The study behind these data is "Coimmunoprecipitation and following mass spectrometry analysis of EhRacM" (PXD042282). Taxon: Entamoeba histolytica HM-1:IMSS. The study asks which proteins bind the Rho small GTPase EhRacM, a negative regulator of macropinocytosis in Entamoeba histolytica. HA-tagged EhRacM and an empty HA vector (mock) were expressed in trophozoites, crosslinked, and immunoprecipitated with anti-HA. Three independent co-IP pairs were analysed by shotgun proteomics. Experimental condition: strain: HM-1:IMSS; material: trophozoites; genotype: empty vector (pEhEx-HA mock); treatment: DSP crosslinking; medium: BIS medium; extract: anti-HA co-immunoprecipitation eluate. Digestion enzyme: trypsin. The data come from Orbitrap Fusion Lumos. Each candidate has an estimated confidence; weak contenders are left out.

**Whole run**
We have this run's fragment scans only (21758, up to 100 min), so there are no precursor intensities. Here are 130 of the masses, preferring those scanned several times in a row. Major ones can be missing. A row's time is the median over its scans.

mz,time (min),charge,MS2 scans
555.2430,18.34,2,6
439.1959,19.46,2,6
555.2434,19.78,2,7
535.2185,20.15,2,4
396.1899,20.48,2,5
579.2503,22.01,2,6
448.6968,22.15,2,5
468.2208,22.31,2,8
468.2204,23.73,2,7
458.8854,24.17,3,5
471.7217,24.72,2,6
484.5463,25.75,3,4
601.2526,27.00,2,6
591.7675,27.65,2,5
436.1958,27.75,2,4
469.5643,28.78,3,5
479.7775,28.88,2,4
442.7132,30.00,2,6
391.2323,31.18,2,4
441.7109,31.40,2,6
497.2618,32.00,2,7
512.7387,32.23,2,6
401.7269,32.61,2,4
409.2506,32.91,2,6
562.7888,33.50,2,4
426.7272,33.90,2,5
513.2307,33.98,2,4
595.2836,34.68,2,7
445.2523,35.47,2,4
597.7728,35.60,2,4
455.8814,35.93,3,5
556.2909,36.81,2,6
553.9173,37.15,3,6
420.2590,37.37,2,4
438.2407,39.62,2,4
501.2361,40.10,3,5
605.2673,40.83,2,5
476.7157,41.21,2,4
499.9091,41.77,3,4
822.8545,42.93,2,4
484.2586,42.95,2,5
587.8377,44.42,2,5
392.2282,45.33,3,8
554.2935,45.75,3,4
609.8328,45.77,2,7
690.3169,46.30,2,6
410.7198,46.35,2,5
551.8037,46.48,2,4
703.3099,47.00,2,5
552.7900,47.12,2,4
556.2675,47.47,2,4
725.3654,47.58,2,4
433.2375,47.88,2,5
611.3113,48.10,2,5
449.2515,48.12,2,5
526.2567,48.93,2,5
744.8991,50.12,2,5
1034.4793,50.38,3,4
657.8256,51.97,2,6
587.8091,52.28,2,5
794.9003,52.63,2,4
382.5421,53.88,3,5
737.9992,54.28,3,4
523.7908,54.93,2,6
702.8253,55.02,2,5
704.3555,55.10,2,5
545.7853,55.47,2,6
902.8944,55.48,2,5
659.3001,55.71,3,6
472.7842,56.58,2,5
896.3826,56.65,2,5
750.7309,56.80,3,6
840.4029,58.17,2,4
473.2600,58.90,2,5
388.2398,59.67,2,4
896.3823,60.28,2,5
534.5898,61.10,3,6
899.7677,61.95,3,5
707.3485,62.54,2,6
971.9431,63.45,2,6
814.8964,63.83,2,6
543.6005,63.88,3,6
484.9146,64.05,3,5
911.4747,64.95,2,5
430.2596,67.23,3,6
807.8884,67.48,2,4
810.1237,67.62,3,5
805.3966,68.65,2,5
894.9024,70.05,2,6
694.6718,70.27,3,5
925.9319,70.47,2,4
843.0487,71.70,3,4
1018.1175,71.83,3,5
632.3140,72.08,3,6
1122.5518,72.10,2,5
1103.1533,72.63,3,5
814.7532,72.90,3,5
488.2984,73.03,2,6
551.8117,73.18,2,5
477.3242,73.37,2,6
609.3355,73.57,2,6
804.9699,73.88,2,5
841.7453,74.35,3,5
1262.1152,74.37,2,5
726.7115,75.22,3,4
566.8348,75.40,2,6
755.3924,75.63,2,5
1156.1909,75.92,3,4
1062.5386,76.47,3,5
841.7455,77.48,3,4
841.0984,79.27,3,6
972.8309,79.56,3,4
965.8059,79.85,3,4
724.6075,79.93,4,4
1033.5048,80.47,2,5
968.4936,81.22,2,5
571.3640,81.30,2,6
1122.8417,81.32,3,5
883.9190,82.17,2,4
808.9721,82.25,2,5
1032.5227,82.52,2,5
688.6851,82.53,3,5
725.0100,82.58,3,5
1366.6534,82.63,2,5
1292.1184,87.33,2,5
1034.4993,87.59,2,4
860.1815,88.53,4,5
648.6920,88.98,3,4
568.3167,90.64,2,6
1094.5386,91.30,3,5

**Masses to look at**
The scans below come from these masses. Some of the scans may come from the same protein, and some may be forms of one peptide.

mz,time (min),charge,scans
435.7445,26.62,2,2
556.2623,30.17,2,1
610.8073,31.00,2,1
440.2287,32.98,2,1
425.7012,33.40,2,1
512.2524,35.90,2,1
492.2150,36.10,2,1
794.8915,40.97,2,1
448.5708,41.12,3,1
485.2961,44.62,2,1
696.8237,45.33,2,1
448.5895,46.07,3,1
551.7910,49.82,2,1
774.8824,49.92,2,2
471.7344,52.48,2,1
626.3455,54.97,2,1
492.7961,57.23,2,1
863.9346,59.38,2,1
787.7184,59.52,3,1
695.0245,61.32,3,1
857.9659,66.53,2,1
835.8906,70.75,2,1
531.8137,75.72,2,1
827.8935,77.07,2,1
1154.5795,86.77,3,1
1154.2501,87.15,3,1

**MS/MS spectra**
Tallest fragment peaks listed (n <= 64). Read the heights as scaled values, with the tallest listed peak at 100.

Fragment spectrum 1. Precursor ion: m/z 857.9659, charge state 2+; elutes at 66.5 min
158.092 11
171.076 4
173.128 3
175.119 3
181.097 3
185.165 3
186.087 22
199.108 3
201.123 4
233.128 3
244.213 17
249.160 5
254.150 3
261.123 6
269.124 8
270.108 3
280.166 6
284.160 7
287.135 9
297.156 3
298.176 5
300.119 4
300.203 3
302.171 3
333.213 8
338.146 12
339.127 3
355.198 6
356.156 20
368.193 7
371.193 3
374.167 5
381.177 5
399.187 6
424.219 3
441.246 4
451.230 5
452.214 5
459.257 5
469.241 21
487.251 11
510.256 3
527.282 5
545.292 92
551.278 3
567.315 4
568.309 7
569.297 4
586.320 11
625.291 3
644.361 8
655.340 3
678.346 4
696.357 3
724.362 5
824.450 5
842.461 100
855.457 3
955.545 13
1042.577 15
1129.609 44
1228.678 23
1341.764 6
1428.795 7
Annotated peaks: 333.213: y3 +SVK | 545.292: y5 +PD | 644.361: y6 +V | 842.461: y8 +PT | 955.545: y9 +I | 1042.577: y10 +S | 1129.609: y11 +S | 1228.678: y12 +V | 1341.764: y13 +L | 1428.795: y14 +S | 186.087: b2 +NA | 287.135: b3 +T | 374.167: b4 +S | 487.251: b5 +L | 586.320: b6 +V | 527.282: y5-18 | 824.450: y8-18 | 269.124: b3-18 | 270.108: b3-17 | 356.156: b4-18 | 469.241: b5-18 | 568.309: b6-18 | 569.297: b6-17 | 655.340: b7-18 | 855.457: b9-18 | 158.092: a2 | 459.257: a5 | 173.128: internal-SL-28 | 181.097: internal-PT-18 | 199.108: internal-PT | 201.123: internal-SL | 280.166: internal-SIP-18 | 284.160: internal-TSL-18 | 298.176: internal-SIP | 300.119: internal-PDS | 302.171: internal-TSL | 399.187: internal-VPDS | 510.256: internal-PTVPD
Ranking: {"NATSLVSSIPTVPDSVK": "99%"}
From: BRO1 domain-containing protein (EHI_167710, C4M7Z2)

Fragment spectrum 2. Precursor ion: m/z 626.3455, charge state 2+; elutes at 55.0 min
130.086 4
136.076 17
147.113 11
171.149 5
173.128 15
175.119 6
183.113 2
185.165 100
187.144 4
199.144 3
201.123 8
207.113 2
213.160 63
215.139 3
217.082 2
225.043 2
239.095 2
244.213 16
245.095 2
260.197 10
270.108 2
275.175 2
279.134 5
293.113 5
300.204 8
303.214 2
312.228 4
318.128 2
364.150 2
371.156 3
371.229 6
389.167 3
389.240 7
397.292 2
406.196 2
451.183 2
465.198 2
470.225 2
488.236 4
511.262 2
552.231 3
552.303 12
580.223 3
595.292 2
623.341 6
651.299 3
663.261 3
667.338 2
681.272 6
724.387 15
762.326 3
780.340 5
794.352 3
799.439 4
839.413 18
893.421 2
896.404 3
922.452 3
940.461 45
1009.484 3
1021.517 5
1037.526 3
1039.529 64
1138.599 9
Annotated peaks: 147.113: y1 +K | 260.197: y2 +L | 389.240: y3 +E | 552.303: y4 +Y | 623.341: y5 +A | 724.387: y6 +T | 839.413: y7 +D | 940.461: y8 +T | 1039.529: y9 +V | 1138.599: y10 +V | 213.160: b2 +IV | 312.228: b3 +V | 130.086: y1-17 | 371.229: y3-18 | 922.452: y8-18 | 1021.517: y9-18 | 511.262: y9-18(2+) | 185.165: a2 | 171.149: internal-VV-28 | 173.128: internal-VT-28 | 183.113: internal-VT-18 | 199.144: internal-VV | 201.123: internal-VT | 217.082: internal-TD | 293.113: internal-YE | 318.128: internal-TDT | 364.150: internal-AYE | 389.167: internal-TDTA | 406.196: internal-YEL | 451.183: internal-DTAY | 465.198: internal-TAYE | 136.076: Y immonium
Ranking: {"IVVTDTAYELK": "99%"}
From: BRO1 domain-containing protein (EHI_167710, C4M7Z2)

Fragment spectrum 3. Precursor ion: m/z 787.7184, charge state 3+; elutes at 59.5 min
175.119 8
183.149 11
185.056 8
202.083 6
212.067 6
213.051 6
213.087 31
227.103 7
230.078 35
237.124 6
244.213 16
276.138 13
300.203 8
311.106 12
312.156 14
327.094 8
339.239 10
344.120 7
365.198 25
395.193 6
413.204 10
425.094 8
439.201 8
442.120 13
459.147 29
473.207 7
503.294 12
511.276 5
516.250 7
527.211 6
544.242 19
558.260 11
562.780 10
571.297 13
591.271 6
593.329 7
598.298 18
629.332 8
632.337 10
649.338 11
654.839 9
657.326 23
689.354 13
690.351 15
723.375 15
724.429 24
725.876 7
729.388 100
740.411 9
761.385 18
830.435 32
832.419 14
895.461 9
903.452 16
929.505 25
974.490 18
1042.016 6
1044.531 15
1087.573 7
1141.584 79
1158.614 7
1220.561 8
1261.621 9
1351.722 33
Annotated peaks: 175.119: y1 +R | 503.294: y4 +IQS | 632.337: y5 +E | 729.388: y6 +P | 365.198: y6(2+) | 830.435: y7 +T | 929.505: y8 +V | 1044.531: y9 +D | 1141.584: y10 +P | 571.297: y10(2+) | 1351.722: y12 +PI | 740.411: y13(2+) +K | 895.461: y15(2+) +YM[Oxidation] | 230.078: b2 +DN | 344.120: b3 +N | 459.147: b4 +D | 1220.561: b10 | 562.780: y10-17(2+) | 212.067: b2-18 | 213.051: b2-17 | 327.094: b3-17 | 442.120: b4-17 | 202.083: a2 | 213.087: internal-PD | 227.103: internal-PE | 276.138: internal-M[Oxidation]K | 311.106: internal-YM[Oxidation] | 312.156: internal-PDV | 339.239: internal-KPI | 413.204: internal-PDVT | 439.201: internal-YM[Oxidation]K
Ranking: {"DNNDIYM[Oxidation]KPIPDVTPEIQSR": "99%"}
From: BRO1 domain-containing protein (EHI_167710, C4M7Z2)

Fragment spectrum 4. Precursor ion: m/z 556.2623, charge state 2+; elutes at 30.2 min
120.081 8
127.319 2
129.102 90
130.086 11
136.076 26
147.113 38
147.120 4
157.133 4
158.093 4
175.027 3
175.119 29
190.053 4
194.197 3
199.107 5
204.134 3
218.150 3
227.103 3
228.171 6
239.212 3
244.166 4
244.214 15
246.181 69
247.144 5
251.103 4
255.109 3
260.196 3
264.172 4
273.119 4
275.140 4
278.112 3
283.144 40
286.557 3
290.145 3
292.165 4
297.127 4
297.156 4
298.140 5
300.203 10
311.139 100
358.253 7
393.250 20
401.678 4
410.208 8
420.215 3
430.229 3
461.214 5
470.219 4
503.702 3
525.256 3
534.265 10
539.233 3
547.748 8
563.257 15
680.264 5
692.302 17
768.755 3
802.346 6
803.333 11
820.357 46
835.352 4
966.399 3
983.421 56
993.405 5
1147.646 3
Annotated peaks: 175.119: y1 +R | 290.145: y2 +D | 563.257: y4 +SW | 692.302: y5 +E | 820.357: y6 +Q | 983.421: y7 +Y | 292.165: b2 +KY | 275.140: b4(2+) +QE | 158.093: y1-17 | 273.119: y2-17 | 802.346: y6-18 | 803.333: y6-17 | 401.678: y6-18(2+) | 966.399: y7-17 | 264.172: a2 | 547.748: precursor-17(2+) | 136.076: Y immonium
Ranking: {"KYQESWDR": "99%"}
From: BRO1 domain-containing protein (EHI_167710, C4M7Z2)

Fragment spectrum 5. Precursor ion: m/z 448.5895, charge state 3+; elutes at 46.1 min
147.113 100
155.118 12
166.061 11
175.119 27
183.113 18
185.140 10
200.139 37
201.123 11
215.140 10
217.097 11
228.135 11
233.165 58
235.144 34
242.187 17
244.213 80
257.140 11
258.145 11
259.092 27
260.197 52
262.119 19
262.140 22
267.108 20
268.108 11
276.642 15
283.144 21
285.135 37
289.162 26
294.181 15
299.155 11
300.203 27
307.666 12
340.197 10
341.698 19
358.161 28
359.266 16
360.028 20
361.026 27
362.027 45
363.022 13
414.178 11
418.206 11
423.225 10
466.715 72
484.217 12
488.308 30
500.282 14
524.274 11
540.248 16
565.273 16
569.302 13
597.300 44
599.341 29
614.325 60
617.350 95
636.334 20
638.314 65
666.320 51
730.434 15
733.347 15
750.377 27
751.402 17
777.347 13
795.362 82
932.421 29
Annotated peaks: 147.113: y1 +K | 260.197: y2 +L | 359.266: y3 +V | 488.308: y4 +E | 617.350: y5 +E | 730.434: y6 +I | 242.187: b2 +IK | 500.282: b5 +GSN | 614.325: b6 +N | 307.666: b6(2+) | 599.341: y5-18 | 597.300: b6-17 | 299.155: b6-17(2+) | 358.161: internal-EEV
Ranking: {"IKGSNNIEEVLK": "99%"}
From: BRO1 domain-containing protein (EHI_167710, C4M7Z2)
Another precursor seems to contribute: VYFHETFENR/3 at m/z 447.88, with 175.119: y1 | 289.162: y2 | 418.206: y3 | 565.273: y4 | 666.320: y5 | 795.362: y6 | 932.421: y7

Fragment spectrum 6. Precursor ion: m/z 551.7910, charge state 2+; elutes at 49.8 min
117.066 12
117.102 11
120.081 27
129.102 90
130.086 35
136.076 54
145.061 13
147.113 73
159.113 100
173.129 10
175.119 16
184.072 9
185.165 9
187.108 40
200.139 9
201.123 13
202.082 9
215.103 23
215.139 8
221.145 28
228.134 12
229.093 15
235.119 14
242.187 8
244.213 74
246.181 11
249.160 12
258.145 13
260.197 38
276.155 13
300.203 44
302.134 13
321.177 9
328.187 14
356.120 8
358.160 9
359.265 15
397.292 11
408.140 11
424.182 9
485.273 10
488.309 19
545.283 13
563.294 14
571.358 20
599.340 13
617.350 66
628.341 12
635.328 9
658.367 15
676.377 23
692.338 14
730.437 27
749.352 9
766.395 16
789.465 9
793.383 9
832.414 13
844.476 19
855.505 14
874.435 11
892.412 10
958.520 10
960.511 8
Compared with scan 5, this peptide measures about 241.18 Da lighter. Recurring here: scan 5's y1, y2, y3, y4, y5 and y6.
Annotated peaks: 147.113: y1 +K | 260.197: y2 +L | 359.265: y3 +V | 488.309: y4 +E | 617.350: y5 +E | 730.437: y6 +I | 844.476: y7 +N | 958.520: y8 +N | 145.061: b2 +GS | 129.102: y1-18 | 130.086: y1-17 | 242.187: y2-18 | 599.340: y5-18 | 356.120: b4-17 | 117.066: a2 | 358.160: internal-EEV
Ranking: {"GSNNIEEVLK": "99%"}
From: BRO1 domain-containing protein (EHI_167710, C4M7Z2)

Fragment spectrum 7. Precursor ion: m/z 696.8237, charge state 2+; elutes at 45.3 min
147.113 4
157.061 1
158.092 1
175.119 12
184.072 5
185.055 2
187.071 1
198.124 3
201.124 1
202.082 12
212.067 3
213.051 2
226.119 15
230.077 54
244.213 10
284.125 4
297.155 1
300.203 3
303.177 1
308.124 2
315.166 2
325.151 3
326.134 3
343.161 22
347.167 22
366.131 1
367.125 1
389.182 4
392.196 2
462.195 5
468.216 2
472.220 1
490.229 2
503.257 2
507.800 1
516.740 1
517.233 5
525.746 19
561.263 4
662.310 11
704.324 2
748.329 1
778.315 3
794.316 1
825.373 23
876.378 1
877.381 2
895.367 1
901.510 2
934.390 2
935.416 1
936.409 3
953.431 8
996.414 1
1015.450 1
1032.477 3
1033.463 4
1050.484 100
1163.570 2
Annotated peaks: 175.119: y1 +R | 347.167: y3 +GD | 462.195: y4 +D | 561.263: y5 +V | 662.310: y6 +T | 825.373: y7 +Y | 953.431: y8 +Q | 1050.484: y9 +P | 525.746: y9(2+) | 1163.570: y10 +I | 230.077: b2 +ND | 343.161: b3 +I | 158.092: y1-17 | 935.416: y8-18 | 936.409: y8-17 | 468.216: y8-18(2+) | 1032.477: y9-18 | 1033.463: y9-17 | 516.740: y9-18(2+) | 517.233: y9-17(2+) | 212.067: b2-18 | 213.051: b2-17 | 325.151: b3-18 | 326.134: b3-17 | 202.082: a2 | 315.166: a3 | 198.124: internal-PQ-28 | 201.124: internal-TV | 226.119: internal-PQ | 389.182: internal-PQY | 490.229: internal-PQYT | 704.324: internal-PQYTVD
Ranking: {"NDIPQYTVDGDR": "99%"}
From: BRO1 domain-containing protein (EHI_167710, C4M7Z2)

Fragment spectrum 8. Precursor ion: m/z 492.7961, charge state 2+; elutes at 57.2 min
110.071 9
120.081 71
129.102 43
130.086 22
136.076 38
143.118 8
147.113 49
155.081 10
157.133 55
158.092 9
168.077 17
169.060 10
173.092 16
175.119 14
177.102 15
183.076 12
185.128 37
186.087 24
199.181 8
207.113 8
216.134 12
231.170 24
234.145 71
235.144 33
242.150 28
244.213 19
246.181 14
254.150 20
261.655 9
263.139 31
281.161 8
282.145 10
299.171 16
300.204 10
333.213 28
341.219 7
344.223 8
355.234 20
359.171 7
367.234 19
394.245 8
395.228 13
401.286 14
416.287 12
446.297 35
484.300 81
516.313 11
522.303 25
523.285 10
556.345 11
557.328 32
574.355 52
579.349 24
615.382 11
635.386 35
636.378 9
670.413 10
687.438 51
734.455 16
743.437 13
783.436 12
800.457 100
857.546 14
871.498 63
Annotated peaks: 175.119: y1 +R | 401.286: y3 +LL | 516.313: y4 +D | 615.382: y5 +V | 743.437: y7 +GA | 800.457: y8 +G | 871.498: y9 +A | 185.128: b2 +IA | 242.150: b3 +G | 299.171: b4 +G | 158.092: y1-17 | 783.436: y8-17 | 281.161: b4-18 | 157.133: a2
Ranking: {"IAGGAVDLLR": "99%"}
From: BRO1 domain-containing protein (EHI_167710, C4M7Z2)
Another precursor seems to contribute: QGIIQLVSK/2 at m/z 493.31, with 147.113: y1 | 186.087: b2 | 234.145: y2 | 333.213: y3 | 446.297: y4 | 574.355: y5 | 687.438: y6 | 857.546: y8

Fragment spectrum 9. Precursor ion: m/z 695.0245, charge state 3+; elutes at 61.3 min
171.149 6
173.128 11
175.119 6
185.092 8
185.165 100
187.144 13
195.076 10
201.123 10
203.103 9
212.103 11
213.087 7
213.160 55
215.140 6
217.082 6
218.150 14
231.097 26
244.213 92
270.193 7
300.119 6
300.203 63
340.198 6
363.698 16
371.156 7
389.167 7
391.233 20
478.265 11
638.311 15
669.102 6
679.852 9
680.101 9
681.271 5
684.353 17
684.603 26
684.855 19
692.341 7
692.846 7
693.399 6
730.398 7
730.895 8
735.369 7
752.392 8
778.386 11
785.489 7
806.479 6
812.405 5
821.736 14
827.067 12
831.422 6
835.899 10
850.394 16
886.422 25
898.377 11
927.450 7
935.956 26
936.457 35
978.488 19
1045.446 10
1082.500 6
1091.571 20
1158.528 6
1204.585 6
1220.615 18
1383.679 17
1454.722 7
Compared with scan 2, the neutral mass is about 831.38 Da heavier. Recurring here: scan 2's b2. Moved by the same mass: scan 2's y1 to 978.488 (y8 here), y2 to 1091.571 (y9 here), y3 to 1220.615 (y10 here), y4 to 1383.679 (y11 here), y5 to 1454.722 (y12 here).
Annotated peaks: 391.233: y3 +PFK | 478.265: y4 +S | 735.369: y6 +QE | 850.394: y7 +D | 978.488: y8 +K | 1091.571: y9 +L | 1220.615: y10 +E | 1383.679: y11 +Y | 692.341: y11(2+) | 1454.722: y12 +A | 778.386: y13(2+) +T | 835.899: y14(2+) +D | 886.422: y15(2+) +T | 935.956: y16(2+) +V | 213.160: b2 +IV | 927.450: y16-17(2+) | 185.165: a2 | 389.167: internal-TDTA | 692.846: y11(2+) isotope | 936.457: y16(2+) isotope
Ranking: {"IVVTDTAYELKDQESPFK": "99%"}
From: BRO1 domain-containing protein (EHI_167710, C4M7Z2)

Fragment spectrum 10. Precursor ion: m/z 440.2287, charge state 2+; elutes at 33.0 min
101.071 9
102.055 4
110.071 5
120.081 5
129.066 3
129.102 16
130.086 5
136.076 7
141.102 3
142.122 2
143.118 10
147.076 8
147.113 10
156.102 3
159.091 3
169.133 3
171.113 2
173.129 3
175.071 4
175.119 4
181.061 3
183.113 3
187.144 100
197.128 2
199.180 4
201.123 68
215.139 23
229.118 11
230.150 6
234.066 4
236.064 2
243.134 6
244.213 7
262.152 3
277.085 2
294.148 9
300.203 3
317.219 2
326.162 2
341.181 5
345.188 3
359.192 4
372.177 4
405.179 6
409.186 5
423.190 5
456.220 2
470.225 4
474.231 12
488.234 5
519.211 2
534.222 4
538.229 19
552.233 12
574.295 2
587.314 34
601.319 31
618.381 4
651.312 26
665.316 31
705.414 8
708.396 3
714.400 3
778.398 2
Annotated peaks: 147.113: y1 +K | 294.148: y2 +M[Oxidation] | 423.190: y3 +E | 552.233: y4 +E | 665.316: y5 +L | 778.398: y6 +L | 215.139: b2 +TL | 129.102: y1-18 | 130.086: y1-17 | 230.150: y2-64 | 359.192: y3-64 | 405.179: y3-18 | 488.234: y4-64 | 534.222: y4-18 | 601.319: y5-64 | 714.400: y6-64 | 197.128: b2-18 | 187.144: a2 | 372.177: internal-LEE | 519.211: internal-LEEM[Oxidation] | 102.055: E immonium
Ranking: {"TLLEEM[Oxidation]K": "99%"}
From: BRO1 domain-containing protein (EHI_167710, C4M7Z2)

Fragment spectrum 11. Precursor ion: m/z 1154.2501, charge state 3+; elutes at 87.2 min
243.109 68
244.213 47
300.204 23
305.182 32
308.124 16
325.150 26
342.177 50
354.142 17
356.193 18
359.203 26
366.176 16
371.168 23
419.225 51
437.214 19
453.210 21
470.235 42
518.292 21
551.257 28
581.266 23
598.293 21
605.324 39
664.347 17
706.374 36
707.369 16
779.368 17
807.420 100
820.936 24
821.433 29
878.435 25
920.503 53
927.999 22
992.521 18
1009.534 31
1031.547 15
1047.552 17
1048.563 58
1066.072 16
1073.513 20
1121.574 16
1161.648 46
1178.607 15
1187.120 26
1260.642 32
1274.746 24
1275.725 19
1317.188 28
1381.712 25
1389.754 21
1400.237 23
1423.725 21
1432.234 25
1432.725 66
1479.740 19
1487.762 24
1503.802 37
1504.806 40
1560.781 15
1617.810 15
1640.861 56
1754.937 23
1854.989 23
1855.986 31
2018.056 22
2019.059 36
Annotated peaks: 305.182: y3 +GTK | 419.225: y4 +N | 518.292: y5 +V | 605.324: y6 +S | 706.374: y7 +T | 807.420: y8 +T | 920.503: y9 +I | 1048.563: y10 +Q | 1161.648: y11 +L | 1389.754: y13 +DI | 1503.802: y14 +N | 1640.861: y15 +H | 820.936: y15(2+) | 1854.989: y17 +TL | 927.999: y17(2+) | 2018.056: y18 +Y | 1009.534: y18(2+) | 1066.072: y19(2+) +I | 1187.120: y21(2+) +NQ | 1260.642: y22(2+) +M[Oxidation] | 1317.188: y23(2+) +L | 1381.712: y24(2+) +E | 1432.234: y25(2+) +T | 342.177: b3 +NLN | 470.235: b4 +Q | 598.293: b5 +Q | 1031.547: y10-17 | 1178.607: y21-17(2+) | 1400.237: y25-64(2+) | 1423.725: y25-17(2+) | 325.150: b3-17 | 453.210: b4-17 | 581.266: b5-17 | 243.109: internal-NQ | 356.193: internal-LNQ | 371.168: internal-NQQ | 821.433: y15(2+) isotope | 1432.725: y25(2+) isotope | 1504.806: y14 isotope | 1855.986: y17 isotope | 2019.059: y18 isotope
Ranking: {"NLNQQTELM[Oxidation]NQIYTLHNDILQITTSVNGTK": "99%"}
From: BRO1 domain-containing protein (EHI_167710, C4M7Z2)

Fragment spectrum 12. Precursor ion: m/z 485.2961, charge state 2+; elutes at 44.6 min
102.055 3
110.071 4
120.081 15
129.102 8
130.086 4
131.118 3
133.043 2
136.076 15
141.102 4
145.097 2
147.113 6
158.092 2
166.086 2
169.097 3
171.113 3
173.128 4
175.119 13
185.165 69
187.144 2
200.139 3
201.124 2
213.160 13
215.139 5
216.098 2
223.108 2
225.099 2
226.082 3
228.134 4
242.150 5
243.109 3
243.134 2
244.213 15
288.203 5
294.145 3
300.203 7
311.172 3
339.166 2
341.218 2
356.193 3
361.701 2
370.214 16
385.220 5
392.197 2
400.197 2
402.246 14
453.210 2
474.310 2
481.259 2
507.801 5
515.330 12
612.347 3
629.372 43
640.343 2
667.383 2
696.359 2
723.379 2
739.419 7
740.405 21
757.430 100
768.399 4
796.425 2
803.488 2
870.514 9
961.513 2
Annotated peaks: 175.119: y1 +R | 288.203: y2 +L | 402.246: y3 +N | 515.330: y4 +I | 629.372: y5 +N | 757.430: y6 +Q | 870.514: y7 +I | 213.160: b2 +VI | 341.218: b3 +Q | 158.092: y1-17 | 385.220: y3-17 | 612.347: y5-17 | 740.405: y6-17 | 185.165: a2 | 200.139: internal-NI-28 | 228.134: internal-NI | 242.150: internal-IQ | 243.109: internal-QN | 356.193: internal-IQN
Ranking: {"VIQNINLR": "99%"}
From: BRO1 domain-containing protein (EHI_167710, C4M7Z2)

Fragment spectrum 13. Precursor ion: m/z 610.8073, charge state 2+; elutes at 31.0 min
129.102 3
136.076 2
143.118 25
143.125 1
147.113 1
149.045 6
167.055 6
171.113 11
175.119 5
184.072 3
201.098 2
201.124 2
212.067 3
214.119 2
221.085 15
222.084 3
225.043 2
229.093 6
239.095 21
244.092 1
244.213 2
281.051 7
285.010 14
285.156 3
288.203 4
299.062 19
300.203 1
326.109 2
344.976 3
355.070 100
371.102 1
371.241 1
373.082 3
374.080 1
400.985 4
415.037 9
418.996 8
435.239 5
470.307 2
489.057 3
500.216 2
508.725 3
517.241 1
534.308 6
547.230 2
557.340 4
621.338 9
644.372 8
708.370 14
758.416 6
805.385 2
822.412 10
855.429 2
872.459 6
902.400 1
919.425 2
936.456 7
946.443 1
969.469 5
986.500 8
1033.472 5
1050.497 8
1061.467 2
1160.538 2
Annotated peaks: 175.119: y1 +R | 288.203: y2 +L | 435.239: y3 +M[Oxidation] | 534.308: y4 +V | 621.338: y5 +S | 708.370: y6 +S | 822.412: y7 +N | 936.456: y8 +N | 1050.497: y9 +N | 171.113: b2 +AV | 285.156: b3 +N | 371.241: y3-64 | 470.307: y4-64 | 557.340: y5-64 | 644.372: y6-64 | 758.416: y7-64 | 805.385: y7-17 | 872.459: y8-64 | 919.425: y8-17 | 986.500: y9-64 | 1033.472: y9-17 | 517.241: y9-17(2+) | 143.118: a2
Ranking: {"AVNNNSSVM[Oxidation]LR": "99%"}
From: BRO1 domain-containing protein (EHI_167710, C4M7Z2)

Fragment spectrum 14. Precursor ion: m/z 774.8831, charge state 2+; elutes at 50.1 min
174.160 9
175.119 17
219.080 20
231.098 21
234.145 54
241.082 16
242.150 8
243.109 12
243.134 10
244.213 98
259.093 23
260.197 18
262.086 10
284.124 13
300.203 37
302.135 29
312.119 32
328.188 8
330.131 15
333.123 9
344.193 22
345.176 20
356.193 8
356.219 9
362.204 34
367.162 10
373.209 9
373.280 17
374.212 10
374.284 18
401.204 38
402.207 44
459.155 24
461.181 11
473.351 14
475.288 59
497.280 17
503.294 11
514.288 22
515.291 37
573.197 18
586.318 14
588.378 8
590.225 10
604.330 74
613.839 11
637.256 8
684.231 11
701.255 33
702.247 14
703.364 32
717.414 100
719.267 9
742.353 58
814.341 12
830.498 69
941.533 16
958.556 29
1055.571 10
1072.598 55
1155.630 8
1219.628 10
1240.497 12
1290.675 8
Annotated peaks: 234.145: y2 +SK | 362.204: y3 +Q | 475.288: y4 +L | 604.330: y5 +E | 717.414: y6 +I | 830.498: y7 +I | 958.556: y8 +Q | 1072.598: y9 +N | 1219.628: y10 +M[Oxidation] | 1290.675: y11 +A | 259.093: b2 +EE | 330.131: b3 +A | 719.267: b6 +M[Oxidation]NQ | 344.193: y3-18 | 345.176: y3-17 | 586.318: y5-18 | 941.533: y8-17 | 1055.571: y9-17 | 1155.630: y10-64 | 241.082: b2-18 | 312.119: b3-18 | 459.155: b4-18 | 573.197: b5-18 | 701.255: b6-18 | 814.341: b7-18 | 231.098: a2 | 302.135: a3 | 219.080: internal-AM[Oxidation] | 242.150: internal-QI | 243.109: internal-NQ | 243.134: internal-IE | 262.086: internal-M[Oxidation]N | 333.123: internal-AM[Oxidation]N | 356.193: internal-NQI | 356.219: internal-IIE | 461.181: internal-AM[Oxidation]NQ
Ranking: {"EEAM[Oxidation]NQIIELQSK": "99%"}
From: BRO1 domain-containing protein (EHI_167710, C4M7Z2)

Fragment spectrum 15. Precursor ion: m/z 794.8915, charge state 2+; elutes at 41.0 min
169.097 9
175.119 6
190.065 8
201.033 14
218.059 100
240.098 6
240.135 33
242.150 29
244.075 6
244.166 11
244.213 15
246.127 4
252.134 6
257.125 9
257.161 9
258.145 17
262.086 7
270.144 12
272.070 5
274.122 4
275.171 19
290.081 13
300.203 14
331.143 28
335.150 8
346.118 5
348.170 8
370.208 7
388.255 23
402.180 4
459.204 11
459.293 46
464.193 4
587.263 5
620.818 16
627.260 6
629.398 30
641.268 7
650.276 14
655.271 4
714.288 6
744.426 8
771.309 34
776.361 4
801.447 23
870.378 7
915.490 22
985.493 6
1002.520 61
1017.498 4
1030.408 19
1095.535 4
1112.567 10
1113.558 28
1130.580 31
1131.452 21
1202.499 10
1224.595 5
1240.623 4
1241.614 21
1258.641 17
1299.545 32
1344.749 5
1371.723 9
Annotated peaks: 275.171: y2 +QK | 388.255: y3 +L | 459.293: y4 +A | 629.398: y6 +GI | 744.426: y7 +D | 801.447: y8 +G | 915.490: y9 +N | 1002.520: y10 +S | 1130.580: y11 +Q | 1258.641: y12 +Q | 1371.723: y13 +I | 218.059: b2 +GC[Carbamidomethyl] | 331.143: b3 +I | 459.204: b4 +Q | 587.263: b5 +Q | 257.161: y2-18 | 258.145: y2-17 | 985.493: y10-17 | 1112.567: y11-18 | 1113.558: y11-17 | 1240.623: y12-18 | 1241.614: y12-17 | 620.818: y12-18(2+) | 771.309: b7-17 | 190.065: a2 | 242.150: internal-IQ | 246.127: internal-C[Carbamidomethyl]I-28 | 257.125: internal-QQ | 274.122: internal-C[Carbamidomethyl]I | 370.208: internal-IQQ | 402.180: internal-C[Carbamidomethyl]IQ
Ranking: {"GC[Carbamidomethyl]IQQSNGDGIALQK": "99%"}
From: BRO1 domain-containing protein (EHI_167710, C4M7Z2)
Another precursor seems to contribute: EC[Carbamidomethyl]PATC[Carbamidomethyl]VGSYEC[Carbamidomethyl]R/2 at m/z 794.81, with 175.119: y1 | 290.081: b2 | 335.150: y2 | 464.193: y3 | 627.260: y4 | 714.288: y5 | 870.378: y7 | 1030.408: y8 | 1131.452: y9 | 1202.499: y10 | 1299.545: y11

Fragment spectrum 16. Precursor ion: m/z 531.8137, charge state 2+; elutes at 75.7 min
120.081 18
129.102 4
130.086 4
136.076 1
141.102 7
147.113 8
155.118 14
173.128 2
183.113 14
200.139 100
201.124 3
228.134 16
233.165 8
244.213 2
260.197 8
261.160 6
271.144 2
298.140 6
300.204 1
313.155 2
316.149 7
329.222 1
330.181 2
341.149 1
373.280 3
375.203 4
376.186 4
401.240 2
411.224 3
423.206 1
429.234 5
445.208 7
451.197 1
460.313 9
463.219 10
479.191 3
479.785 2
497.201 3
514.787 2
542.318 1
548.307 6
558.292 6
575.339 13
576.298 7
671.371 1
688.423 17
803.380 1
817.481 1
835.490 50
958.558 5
Annotated peaks: 147.113: y1 +K | 260.197: y2 +I | 373.280: y3 +L | 460.313: y4 +S | 575.339: y5 +D | 688.423: y6 +I | 835.490: y7 +F | 228.134: b2 +NI | 375.203: b3 +F | 129.102: y1-18 | 130.086: y1-17 | 817.481: y7-18 | 200.139: a2 | 173.128: internal-SL-28 | 183.113: internal-SL-18 | 201.124: internal-SL | 233.165: internal-IF-28 | 261.160: internal-IF | 298.140: internal-IDS-18 | 316.149: internal-IDS | 376.186: internal-FID | 429.234: internal-IDSL | 463.219: internal-FIDS | 120.081: F immonium
Ranking: {"NIFIDSLIK": "99%"}
From: BRO1 domain-containing protein (EHI_167710, C4M7Z2)

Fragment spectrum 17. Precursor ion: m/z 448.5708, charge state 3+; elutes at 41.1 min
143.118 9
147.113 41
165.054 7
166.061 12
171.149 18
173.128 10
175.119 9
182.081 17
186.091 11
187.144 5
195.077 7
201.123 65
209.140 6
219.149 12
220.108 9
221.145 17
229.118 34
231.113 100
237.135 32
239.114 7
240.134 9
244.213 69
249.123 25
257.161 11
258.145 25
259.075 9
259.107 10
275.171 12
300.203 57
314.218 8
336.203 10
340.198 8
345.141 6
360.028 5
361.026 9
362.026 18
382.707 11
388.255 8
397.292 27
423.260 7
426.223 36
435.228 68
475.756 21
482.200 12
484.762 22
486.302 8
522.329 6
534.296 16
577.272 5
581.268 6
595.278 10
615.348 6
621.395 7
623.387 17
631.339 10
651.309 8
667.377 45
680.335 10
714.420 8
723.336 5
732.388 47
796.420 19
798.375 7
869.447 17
Annotated peaks: 147.113: y1 +K | 275.171: y2 +Q | 388.255: y3 +I | 631.339: y5 +NE | 732.388: y6 +T | 869.447: y7 +H | 435.228: y7(2+) | 484.762: y8(2+) +V | 534.296: y9(2+) +V | 257.161: y2-18 | 258.145: y2-17 | 426.223: y7-18(2+) | 475.756: y8-18(2+) | 259.107: b2-18 | 249.123: a2 | 336.203: internal-VVH | 345.141: internal-TNE | 482.200: internal-HTNE
Ranking: {"EFVVHTNEIQK": "99%"}
From: BRO1 domain-containing protein (EHI_167710, C4M7Z2)

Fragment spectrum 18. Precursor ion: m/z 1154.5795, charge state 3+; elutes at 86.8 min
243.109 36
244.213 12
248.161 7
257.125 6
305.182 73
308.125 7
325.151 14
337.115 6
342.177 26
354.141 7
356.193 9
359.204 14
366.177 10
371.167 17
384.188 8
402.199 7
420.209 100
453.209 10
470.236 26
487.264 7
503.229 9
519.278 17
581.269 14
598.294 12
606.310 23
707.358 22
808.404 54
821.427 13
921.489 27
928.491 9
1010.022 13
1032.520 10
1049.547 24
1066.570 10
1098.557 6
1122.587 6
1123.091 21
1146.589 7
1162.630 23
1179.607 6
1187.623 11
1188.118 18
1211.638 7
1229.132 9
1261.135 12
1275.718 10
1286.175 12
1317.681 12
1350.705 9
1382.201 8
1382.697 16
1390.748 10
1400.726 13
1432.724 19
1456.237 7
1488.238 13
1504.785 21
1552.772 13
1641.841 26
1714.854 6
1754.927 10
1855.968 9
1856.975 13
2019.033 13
Against scan 11, the neutral mass is about 0.99 Da heavier. Shared peaks include that scan's b3, b4, b5 and y3. Moved by the same mass: that scan's y4 to 420.209, y5 to 519.278, y6 to 606.310, y7 to 707.358, y8 to 808.404.
Annotated peaks: 248.161: y2 +TK | 305.182: y3 +G | 420.209: y4 +N[Deamidated] | 519.278: y5 +V | 606.310: y6 +S | 707.358: y7 +T | 808.404: y8 +T | 921.489: y9 +I | 1049.547: y10 +Q | 1162.630: y11 +L | 1275.718: y12 +I | 1390.748: y13 +D | 1504.785: y14 +N | 1641.841: y15 +H | 821.427: y15(2+) | 1754.927: y16 +L | 1855.968: y17 +T | 928.491: y17(2+) | 2019.033: y18 +Y | 1010.022: y18(2+) | 1066.570: y19(2+) +I | 1187.623: y21(2+) +NQ | 1261.135: y22(2+) +M[Oxidation] | 1317.681: y23(2+) +L | 1382.201: y24(2+) +E | 1432.724: y25(2+) +T | 342.177: b3 +NLN | 470.236: b4 +Q | 598.294: b5 +Q | 402.199: y4-18 | 1032.520: y10-17 | 1229.132: y22-64(2+) | 1400.726: y25-64(2+) | 1488.238: y26-17(2+) | 325.151: b3-17 | 453.209: b4-17 | 581.269: b5-17 | 243.109: internal-NQ | 257.125: internal-QQ | 356.193: internal-LNQ | 371.167: internal-NQQ | 503.229: internal-LM[Oxidation]NQ | 1188.118: y21(2+) isotope | 1382.697: y24(2+) isotope | 1856.975: y17 isotope
Ranking: {"NLNQQTELM[Oxidation]NQIYTLHNDILQITTSVN[Deamidated]GTK": "99%"}
From: BRO1 domain-containing protein (EHI_167710, C4M7Z2)

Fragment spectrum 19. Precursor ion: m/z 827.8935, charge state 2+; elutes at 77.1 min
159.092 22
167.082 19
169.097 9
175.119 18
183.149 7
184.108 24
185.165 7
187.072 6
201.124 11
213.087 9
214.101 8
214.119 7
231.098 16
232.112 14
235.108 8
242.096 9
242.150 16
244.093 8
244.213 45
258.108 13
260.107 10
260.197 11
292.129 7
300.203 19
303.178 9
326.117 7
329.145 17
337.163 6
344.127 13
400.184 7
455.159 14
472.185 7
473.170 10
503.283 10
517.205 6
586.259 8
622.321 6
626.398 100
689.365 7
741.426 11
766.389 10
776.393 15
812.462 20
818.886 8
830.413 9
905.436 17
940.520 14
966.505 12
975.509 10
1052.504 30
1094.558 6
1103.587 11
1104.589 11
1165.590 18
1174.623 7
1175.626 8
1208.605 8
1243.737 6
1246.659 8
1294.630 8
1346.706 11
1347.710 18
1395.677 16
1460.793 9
Annotated peaks: 260.197: y2 +IK | 503.283: y4 +NE | 689.365: y5 +W | 776.393: y6 +S | 905.436: y7 +E | 1052.504: y8 +F | 1165.590: y9 +L | 1294.630: y10 +E | 1395.677: y11 +T | 260.107: b2 +QM | 242.096: b2-18 | 344.127: b3-17 | 472.185: b4-18 | 473.170: b4-17 | 586.259: b5-17 | 232.112: a2 | 818.886: precursor-18(2+) | 517.205: internal-ESWN | 159.092: W immonium
Ranking: {"QMTELFESWNEIK": "99%"}
From: BRO1 domain-containing protein (EHI_167710, C4M7Z2)

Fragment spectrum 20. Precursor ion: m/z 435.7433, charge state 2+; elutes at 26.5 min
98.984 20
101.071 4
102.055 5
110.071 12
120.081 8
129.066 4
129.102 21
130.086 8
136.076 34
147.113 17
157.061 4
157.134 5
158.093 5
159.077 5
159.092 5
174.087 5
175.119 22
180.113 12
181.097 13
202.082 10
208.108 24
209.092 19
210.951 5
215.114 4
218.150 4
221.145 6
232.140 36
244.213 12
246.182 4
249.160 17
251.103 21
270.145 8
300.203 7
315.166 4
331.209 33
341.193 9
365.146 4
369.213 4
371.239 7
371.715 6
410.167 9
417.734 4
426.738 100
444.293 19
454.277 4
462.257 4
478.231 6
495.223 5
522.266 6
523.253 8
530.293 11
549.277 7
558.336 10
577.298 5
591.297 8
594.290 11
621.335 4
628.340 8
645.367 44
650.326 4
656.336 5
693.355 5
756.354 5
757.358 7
Annotated peaks: 175.119: y1 +R | 232.140: y2 +G | 331.209: y3 +V | 444.293: y4 +I | 558.336: y5 +N | 645.367: y6 +S | 371.715: y7(2+) +P | 158.093: y1-17 | 215.114: y2-17 | 628.340: y6-17 | 208.108: b2-18 | 209.092: b2-17 | 410.167: b4-17 | 522.266: b5-18 | 523.253: b5-17 | 621.335: b6-18 | 101.071: a1 | 426.738: precursor-18(2+) | 174.087: internal-SN-28 | 202.082: internal-SN | 315.166: internal-SNI
Ranking: {"QPSNIVGR": "99%"}
From: BRO1 domain-containing protein (EHI_167710, C4M7Z2)

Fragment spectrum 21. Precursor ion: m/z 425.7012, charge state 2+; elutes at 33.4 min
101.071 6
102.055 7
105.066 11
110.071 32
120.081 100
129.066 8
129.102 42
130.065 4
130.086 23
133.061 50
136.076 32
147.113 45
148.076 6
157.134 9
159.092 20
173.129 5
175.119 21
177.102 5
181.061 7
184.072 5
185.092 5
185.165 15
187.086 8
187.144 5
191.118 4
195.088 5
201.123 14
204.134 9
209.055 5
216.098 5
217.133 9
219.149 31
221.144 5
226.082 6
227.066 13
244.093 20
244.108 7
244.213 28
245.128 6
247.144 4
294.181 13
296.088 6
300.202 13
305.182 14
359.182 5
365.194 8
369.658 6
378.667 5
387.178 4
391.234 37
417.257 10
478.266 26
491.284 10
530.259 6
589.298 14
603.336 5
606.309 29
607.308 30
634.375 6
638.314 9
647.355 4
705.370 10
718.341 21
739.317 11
Annotated peaks: 147.113: y1 +K | 294.181: y2 +F | 391.234: y3 +P | 478.266: y4 +S | 607.308: y5 +E | 244.093: b2 +DQ | 129.102: y1-18 | 130.086: y1-17 | 589.298: y5-18 | 718.341: y6-17 | 359.182: y6-18(2+) | 226.082: b2-18 | 227.066: b2-17 | 216.098: a2 | 101.071: Q immonium | 102.055: E immonium | 120.081: F immonium
Ranking: {"DQESPFK": "99%"}
From: BRO1 domain-containing protein (EHI_167710, C4M7Z2)

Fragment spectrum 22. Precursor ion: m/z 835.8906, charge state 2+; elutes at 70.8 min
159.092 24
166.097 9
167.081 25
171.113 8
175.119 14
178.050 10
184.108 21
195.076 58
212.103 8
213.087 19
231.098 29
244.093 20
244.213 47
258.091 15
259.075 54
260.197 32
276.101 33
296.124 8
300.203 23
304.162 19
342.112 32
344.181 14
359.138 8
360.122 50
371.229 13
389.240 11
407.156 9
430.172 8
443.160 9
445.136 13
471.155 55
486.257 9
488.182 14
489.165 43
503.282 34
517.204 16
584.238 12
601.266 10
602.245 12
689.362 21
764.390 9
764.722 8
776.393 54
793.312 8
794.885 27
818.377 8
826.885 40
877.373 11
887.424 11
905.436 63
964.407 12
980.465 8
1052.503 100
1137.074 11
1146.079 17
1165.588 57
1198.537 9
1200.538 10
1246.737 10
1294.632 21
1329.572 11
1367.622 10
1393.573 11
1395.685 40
Against scan 19, this peptide measures about 15.99 Da heavier. Recurring here: scan 19's y4, y5, y6, y7, y8, y9, y10 and y11. Shifted by that mass: scan 19's b2 to 276.101.
Annotated peaks: 260.197: y2 +IK | 389.240: y3 +E | 503.282: y4 +N | 689.362: y5 +W | 776.393: y6 +S | 905.436: y7 +E | 1052.503: y8 +F | 1165.588: y9 +L | 1294.632: y10 +E | 1395.685: y11 +T | 276.101: b2 +QM[Oxidation] | 371.229: y3-18 | 486.257: y4-17 | 887.424: y7-18 | 212.103: b2-64 | 258.091: b2-18 | 259.075: b2-17 | 359.138: b3-18 | 360.122: b3-17 | 488.182: b4-18 | 489.165: b4-17 | 601.266: b5-18 | 602.245: b5-17 | 877.373: b7-18 | 964.407: b8-18 | 1393.573: b11-18 | 826.885: precursor-18(2+) | 213.087: internal-TE-18 | 231.098: internal-TE | 244.093: internal-NE | 344.181: internal-TEL | 430.172: internal-WNE | 517.204: internal-ESWN | 159.092: W immonium
Ranking: {"QM[Oxidation]TELFESWNEIK": "99%"}
From: BRO1 domain-containing protein (EHI_167710, C4M7Z2)

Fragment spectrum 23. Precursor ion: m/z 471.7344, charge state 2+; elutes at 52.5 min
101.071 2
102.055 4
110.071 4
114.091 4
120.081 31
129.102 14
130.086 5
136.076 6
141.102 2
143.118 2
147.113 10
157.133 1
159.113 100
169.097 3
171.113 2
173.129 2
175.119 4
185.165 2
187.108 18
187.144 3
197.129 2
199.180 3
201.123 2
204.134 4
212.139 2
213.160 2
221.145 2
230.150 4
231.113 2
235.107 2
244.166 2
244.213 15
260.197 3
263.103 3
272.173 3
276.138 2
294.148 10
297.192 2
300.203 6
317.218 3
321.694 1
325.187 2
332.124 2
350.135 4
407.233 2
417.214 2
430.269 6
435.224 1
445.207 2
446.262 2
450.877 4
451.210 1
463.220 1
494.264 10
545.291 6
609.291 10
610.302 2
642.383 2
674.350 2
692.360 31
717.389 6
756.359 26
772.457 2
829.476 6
Annotated peaks: 147.113: y1 +K | 294.148: y2 +M[Oxidation] | 407.233: y3 +L | 494.264: y4 +S | 609.291: y5 +D | 756.359: y6 +F | 187.108: b2 +SV | 129.102: y1-18 | 130.086: y1-17 | 230.150: y2-64 | 276.138: y2-18 | 430.269: y4-64 | 545.291: y5-64 | 692.360: y6-64 | 169.097: b2-18 | 159.113: a2 | 463.220: precursor-17(2+) | 173.129: internal-SL-28 | 201.123: internal-SL | 235.107: internal-FD-28 | 263.103: internal-FD | 332.124: internal-FDS-18 | 350.135: internal-FDS | 120.081: F immonium
Ranking: {"SVFDSLM[Oxidation]K": "99%"}
From: BRO1 domain-containing protein (EHI_167710, C4M7Z2)

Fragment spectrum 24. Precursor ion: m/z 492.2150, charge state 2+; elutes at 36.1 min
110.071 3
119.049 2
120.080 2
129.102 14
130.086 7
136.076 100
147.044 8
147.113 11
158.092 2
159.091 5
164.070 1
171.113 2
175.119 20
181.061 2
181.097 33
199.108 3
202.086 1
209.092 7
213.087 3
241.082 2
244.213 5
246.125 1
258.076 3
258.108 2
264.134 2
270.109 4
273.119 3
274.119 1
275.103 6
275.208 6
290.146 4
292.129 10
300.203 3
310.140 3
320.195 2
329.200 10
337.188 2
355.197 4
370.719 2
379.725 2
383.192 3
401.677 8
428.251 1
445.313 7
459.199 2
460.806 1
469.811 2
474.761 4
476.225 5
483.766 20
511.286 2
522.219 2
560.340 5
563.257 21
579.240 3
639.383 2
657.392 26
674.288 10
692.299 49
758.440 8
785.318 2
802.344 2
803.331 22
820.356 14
Against scan 4, the neutral mass is about 128.09 Da lighter. Recurring here: that scan's y1, y2, y4, y5 and y6.
Annotated peaks: 175.119: y1 +R | 290.146: y2 +D | 476.225: y3 +W | 563.257: y4 +S | 692.299: y5 +E | 820.356: y6 +Q | 292.129: b2 +YQ | 158.092: y1-17 | 273.119: y2-17 | 459.199: y3-17 | 674.288: y5-18 | 802.344: y6-18 | 803.331: y6-17 | 401.677: y6-18(2+) | 274.119: b2-18 | 275.103: b2-17 | 264.134: a2 | 258.108: internal-QE | 136.076: Y immonium | 159.091: W immonium
Ranking: {"YQESWDR": "99%"}
From: BRO1 domain-containing protein (EHI_167710, C4M7Z2)

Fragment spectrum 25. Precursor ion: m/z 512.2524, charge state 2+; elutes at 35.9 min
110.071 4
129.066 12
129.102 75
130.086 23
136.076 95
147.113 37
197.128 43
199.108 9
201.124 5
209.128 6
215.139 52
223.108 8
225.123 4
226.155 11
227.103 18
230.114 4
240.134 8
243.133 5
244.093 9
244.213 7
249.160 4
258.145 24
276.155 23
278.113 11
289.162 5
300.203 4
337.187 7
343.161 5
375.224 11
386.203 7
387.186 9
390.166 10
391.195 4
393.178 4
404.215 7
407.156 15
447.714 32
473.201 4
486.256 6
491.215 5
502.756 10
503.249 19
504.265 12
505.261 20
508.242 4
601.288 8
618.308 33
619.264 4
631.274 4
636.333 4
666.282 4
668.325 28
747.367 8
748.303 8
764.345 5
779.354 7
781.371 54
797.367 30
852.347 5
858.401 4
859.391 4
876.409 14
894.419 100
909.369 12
Annotated peaks: 147.113: y1 +K | 276.155: y2 +E | 375.224: y3 +V | 504.265: y4 +E | 618.308: y5 +N | 781.371: y6 +Y | 243.133: b2 +EI | 129.102: y1-18 | 130.086: y1-17 | 258.145: y2-18 | 486.256: y4-18 | 601.288: y5-17 | 764.345: y6-17 | 225.123: b2-18 | 631.274: b5-18 | 215.139: a2 | 503.249: precursor-18(2+) | 244.093: internal-NE | 278.113: internal-YN | 343.161: internal-NEV | 391.195: internal-IYN | 407.156: internal-YNE | 136.076: Y immonium
Ranking: {"EIYNEVEK": "99%"}
From: BRO1 domain-containing protein (EHI_167710, C4M7Z2)

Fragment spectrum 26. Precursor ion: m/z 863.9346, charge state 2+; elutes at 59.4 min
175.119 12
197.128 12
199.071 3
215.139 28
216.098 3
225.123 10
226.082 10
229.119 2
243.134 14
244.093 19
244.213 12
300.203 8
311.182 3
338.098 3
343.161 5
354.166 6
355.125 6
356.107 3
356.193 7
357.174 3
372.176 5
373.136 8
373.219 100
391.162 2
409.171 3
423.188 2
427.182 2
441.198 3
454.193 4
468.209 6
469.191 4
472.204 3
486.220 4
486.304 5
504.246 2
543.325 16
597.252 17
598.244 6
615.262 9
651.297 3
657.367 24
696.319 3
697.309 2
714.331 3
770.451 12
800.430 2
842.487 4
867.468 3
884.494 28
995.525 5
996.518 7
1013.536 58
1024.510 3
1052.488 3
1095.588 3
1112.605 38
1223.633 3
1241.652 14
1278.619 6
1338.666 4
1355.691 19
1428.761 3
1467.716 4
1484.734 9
Annotated peaks: 175.119: y1 +R | 373.219: y3 +PT | 486.304: y4 +I | 543.325: y5 +G | 657.367: y6 +N | 770.451: y7 +L | 884.494: y8 +N | 1013.536: y9 +E | 1112.605: y10 +V | 1241.652: y11 +E | 1355.691: y12 +N | 1484.734: y13 +E | 243.134: b2 +EL | 372.176: b3 +E | 486.220: b4 +N | 615.262: b5 +E | 714.331: b6 +V | 356.193: y3-17 | 867.468: y8-17 | 995.525: y9-18 | 996.518: y9-17 | 1095.588: y10-17 | 1223.633: y11-18 | 1338.666: y12-17 | 1467.716: y13-17 | 225.123: b2-18 | 354.166: b3-18 | 468.209: b4-18 | 469.191: b4-17 | 597.252: b5-18 | 696.319: b6-18 | 697.309: b6-17 | 1052.488: b9-18 | 215.139: a2 | 216.098: internal-EN-28 | 226.082: internal-EN-18 | 229.119: internal-EV | 244.093: internal-EN | 343.161: internal-NEV | 355.125: internal-ENE-18 | 357.174: internal-LEN | 373.136: internal-ENE | 472.204: internal-ENEV
Ranking: {"ELENEVENLNGIPTR": "99%"}
From: BRO1 domain-containing protein (EHI_167710, C4M7Z2)

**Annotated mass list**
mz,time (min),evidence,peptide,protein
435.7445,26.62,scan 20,QPSNIVGR,BRO1 domain-containing protein (C4M7Z2)
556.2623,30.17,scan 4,KYQESWDR,BRO1 domain-containing protein (C4M7Z2)
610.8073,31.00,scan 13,AVNNNSSVM[Oxidation]LR,BRO1 domain-containing protein (C4M7Z2)
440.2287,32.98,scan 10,TLLEEM[Oxidation]K,BRO1 domain-containing protein (C4M7Z2)
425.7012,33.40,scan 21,DQESPFK,BRO1 domain-containing protein (C4M7Z2)
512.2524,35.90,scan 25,EIYNEVEK,BRO1 domain-containing protein (C4M7Z2)
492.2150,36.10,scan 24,YQESWDR,BRO1 domain-containing protein (C4M7Z2)
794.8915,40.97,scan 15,GC[Carbamidomethyl]IQQSNGDGIALQK,BRO1 domain-containing protein (C4M7Z2)
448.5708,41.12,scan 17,EFVVHTNEIQK,BRO1 domain-containing protein (C4M7Z2)
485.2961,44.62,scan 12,VIQNINLR,BRO1 domain-containing protein (C4M7Z2)
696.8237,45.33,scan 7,NDIPQYTVDGDR,BRO1 domain-containing protein (C4M7Z2)
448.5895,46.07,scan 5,IKGSNNIEEVLK,BRO1 domain-containing protein (C4M7Z2)
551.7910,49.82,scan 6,GSNNIEEVLK,BRO1 domain-containing protein (C4M7Z2)
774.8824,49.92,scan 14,EEAM[Oxidation]NQIIELQSK,BRO1 domain-containing protein (C4M7Z2)
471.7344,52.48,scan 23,SVFDSLM[Oxidation]K,BRO1 domain-containing protein (C4M7Z2)
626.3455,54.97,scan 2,IVVTDTAYELK,BRO1 domain-containing protein (C4M7Z2)
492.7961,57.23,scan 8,IAGGAVDLLR,BRO1 domain-containing protein (C4M7Z2)
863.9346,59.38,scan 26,ELENEVENLNGIPTR,BRO1 domain-containing protein (C4M7Z2)
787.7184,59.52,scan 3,DNNDIYM[Oxidation]KPIPDVTPEIQSR,BRO1 domain-containing protein (C4M7Z2)
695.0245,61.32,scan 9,IVVTDTAYELKDQESPFK,BRO1 domain-containing protein (C4M7Z2)
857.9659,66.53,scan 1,NATSLVSSIPTVPDSVK,BRO1 domain-containing protein (C4M7Z2)
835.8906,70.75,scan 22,QM[Oxidation]TELFESWNEIK,BRO1 domain-containing protein (C4M7Z2)
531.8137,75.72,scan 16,NIFIDSLIK,BRO1 domain-containing protein (C4M7Z2)
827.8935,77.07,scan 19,QMTELFESWNEIK,BRO1 domain-containing protein (C4M7Z2)
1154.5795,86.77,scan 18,NLNQQTELM[Oxidation]NQIYTLHNDILQITTSVN[Deamidated]GTK,BRO1 domain-containing protein (C4M7Z2)
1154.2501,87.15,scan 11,NLNQQTELM[Oxidation]NQIYTLHNDILQITTSVNGTK,BRO1 domain-containing protein (C4M7Z2)

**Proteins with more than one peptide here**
- Scans 1, 2, 3, 4, 5, 6, 7, 8, 9, 10, 11, 12, 13, 14, 15, 16, 17, 18, 19, 20, 21, 22, 23, 24, 25 and 26: 24 peptides of BRO1 domain-containing protein (EHI_167710, C4M7Z2). These scans cover residues 27-41, 136-152, 199-209, 212-221, 280-325, 352-386, 394-405, 441-464, 518-530, 534-546, 550-556 and 562-611 of its 919 residues.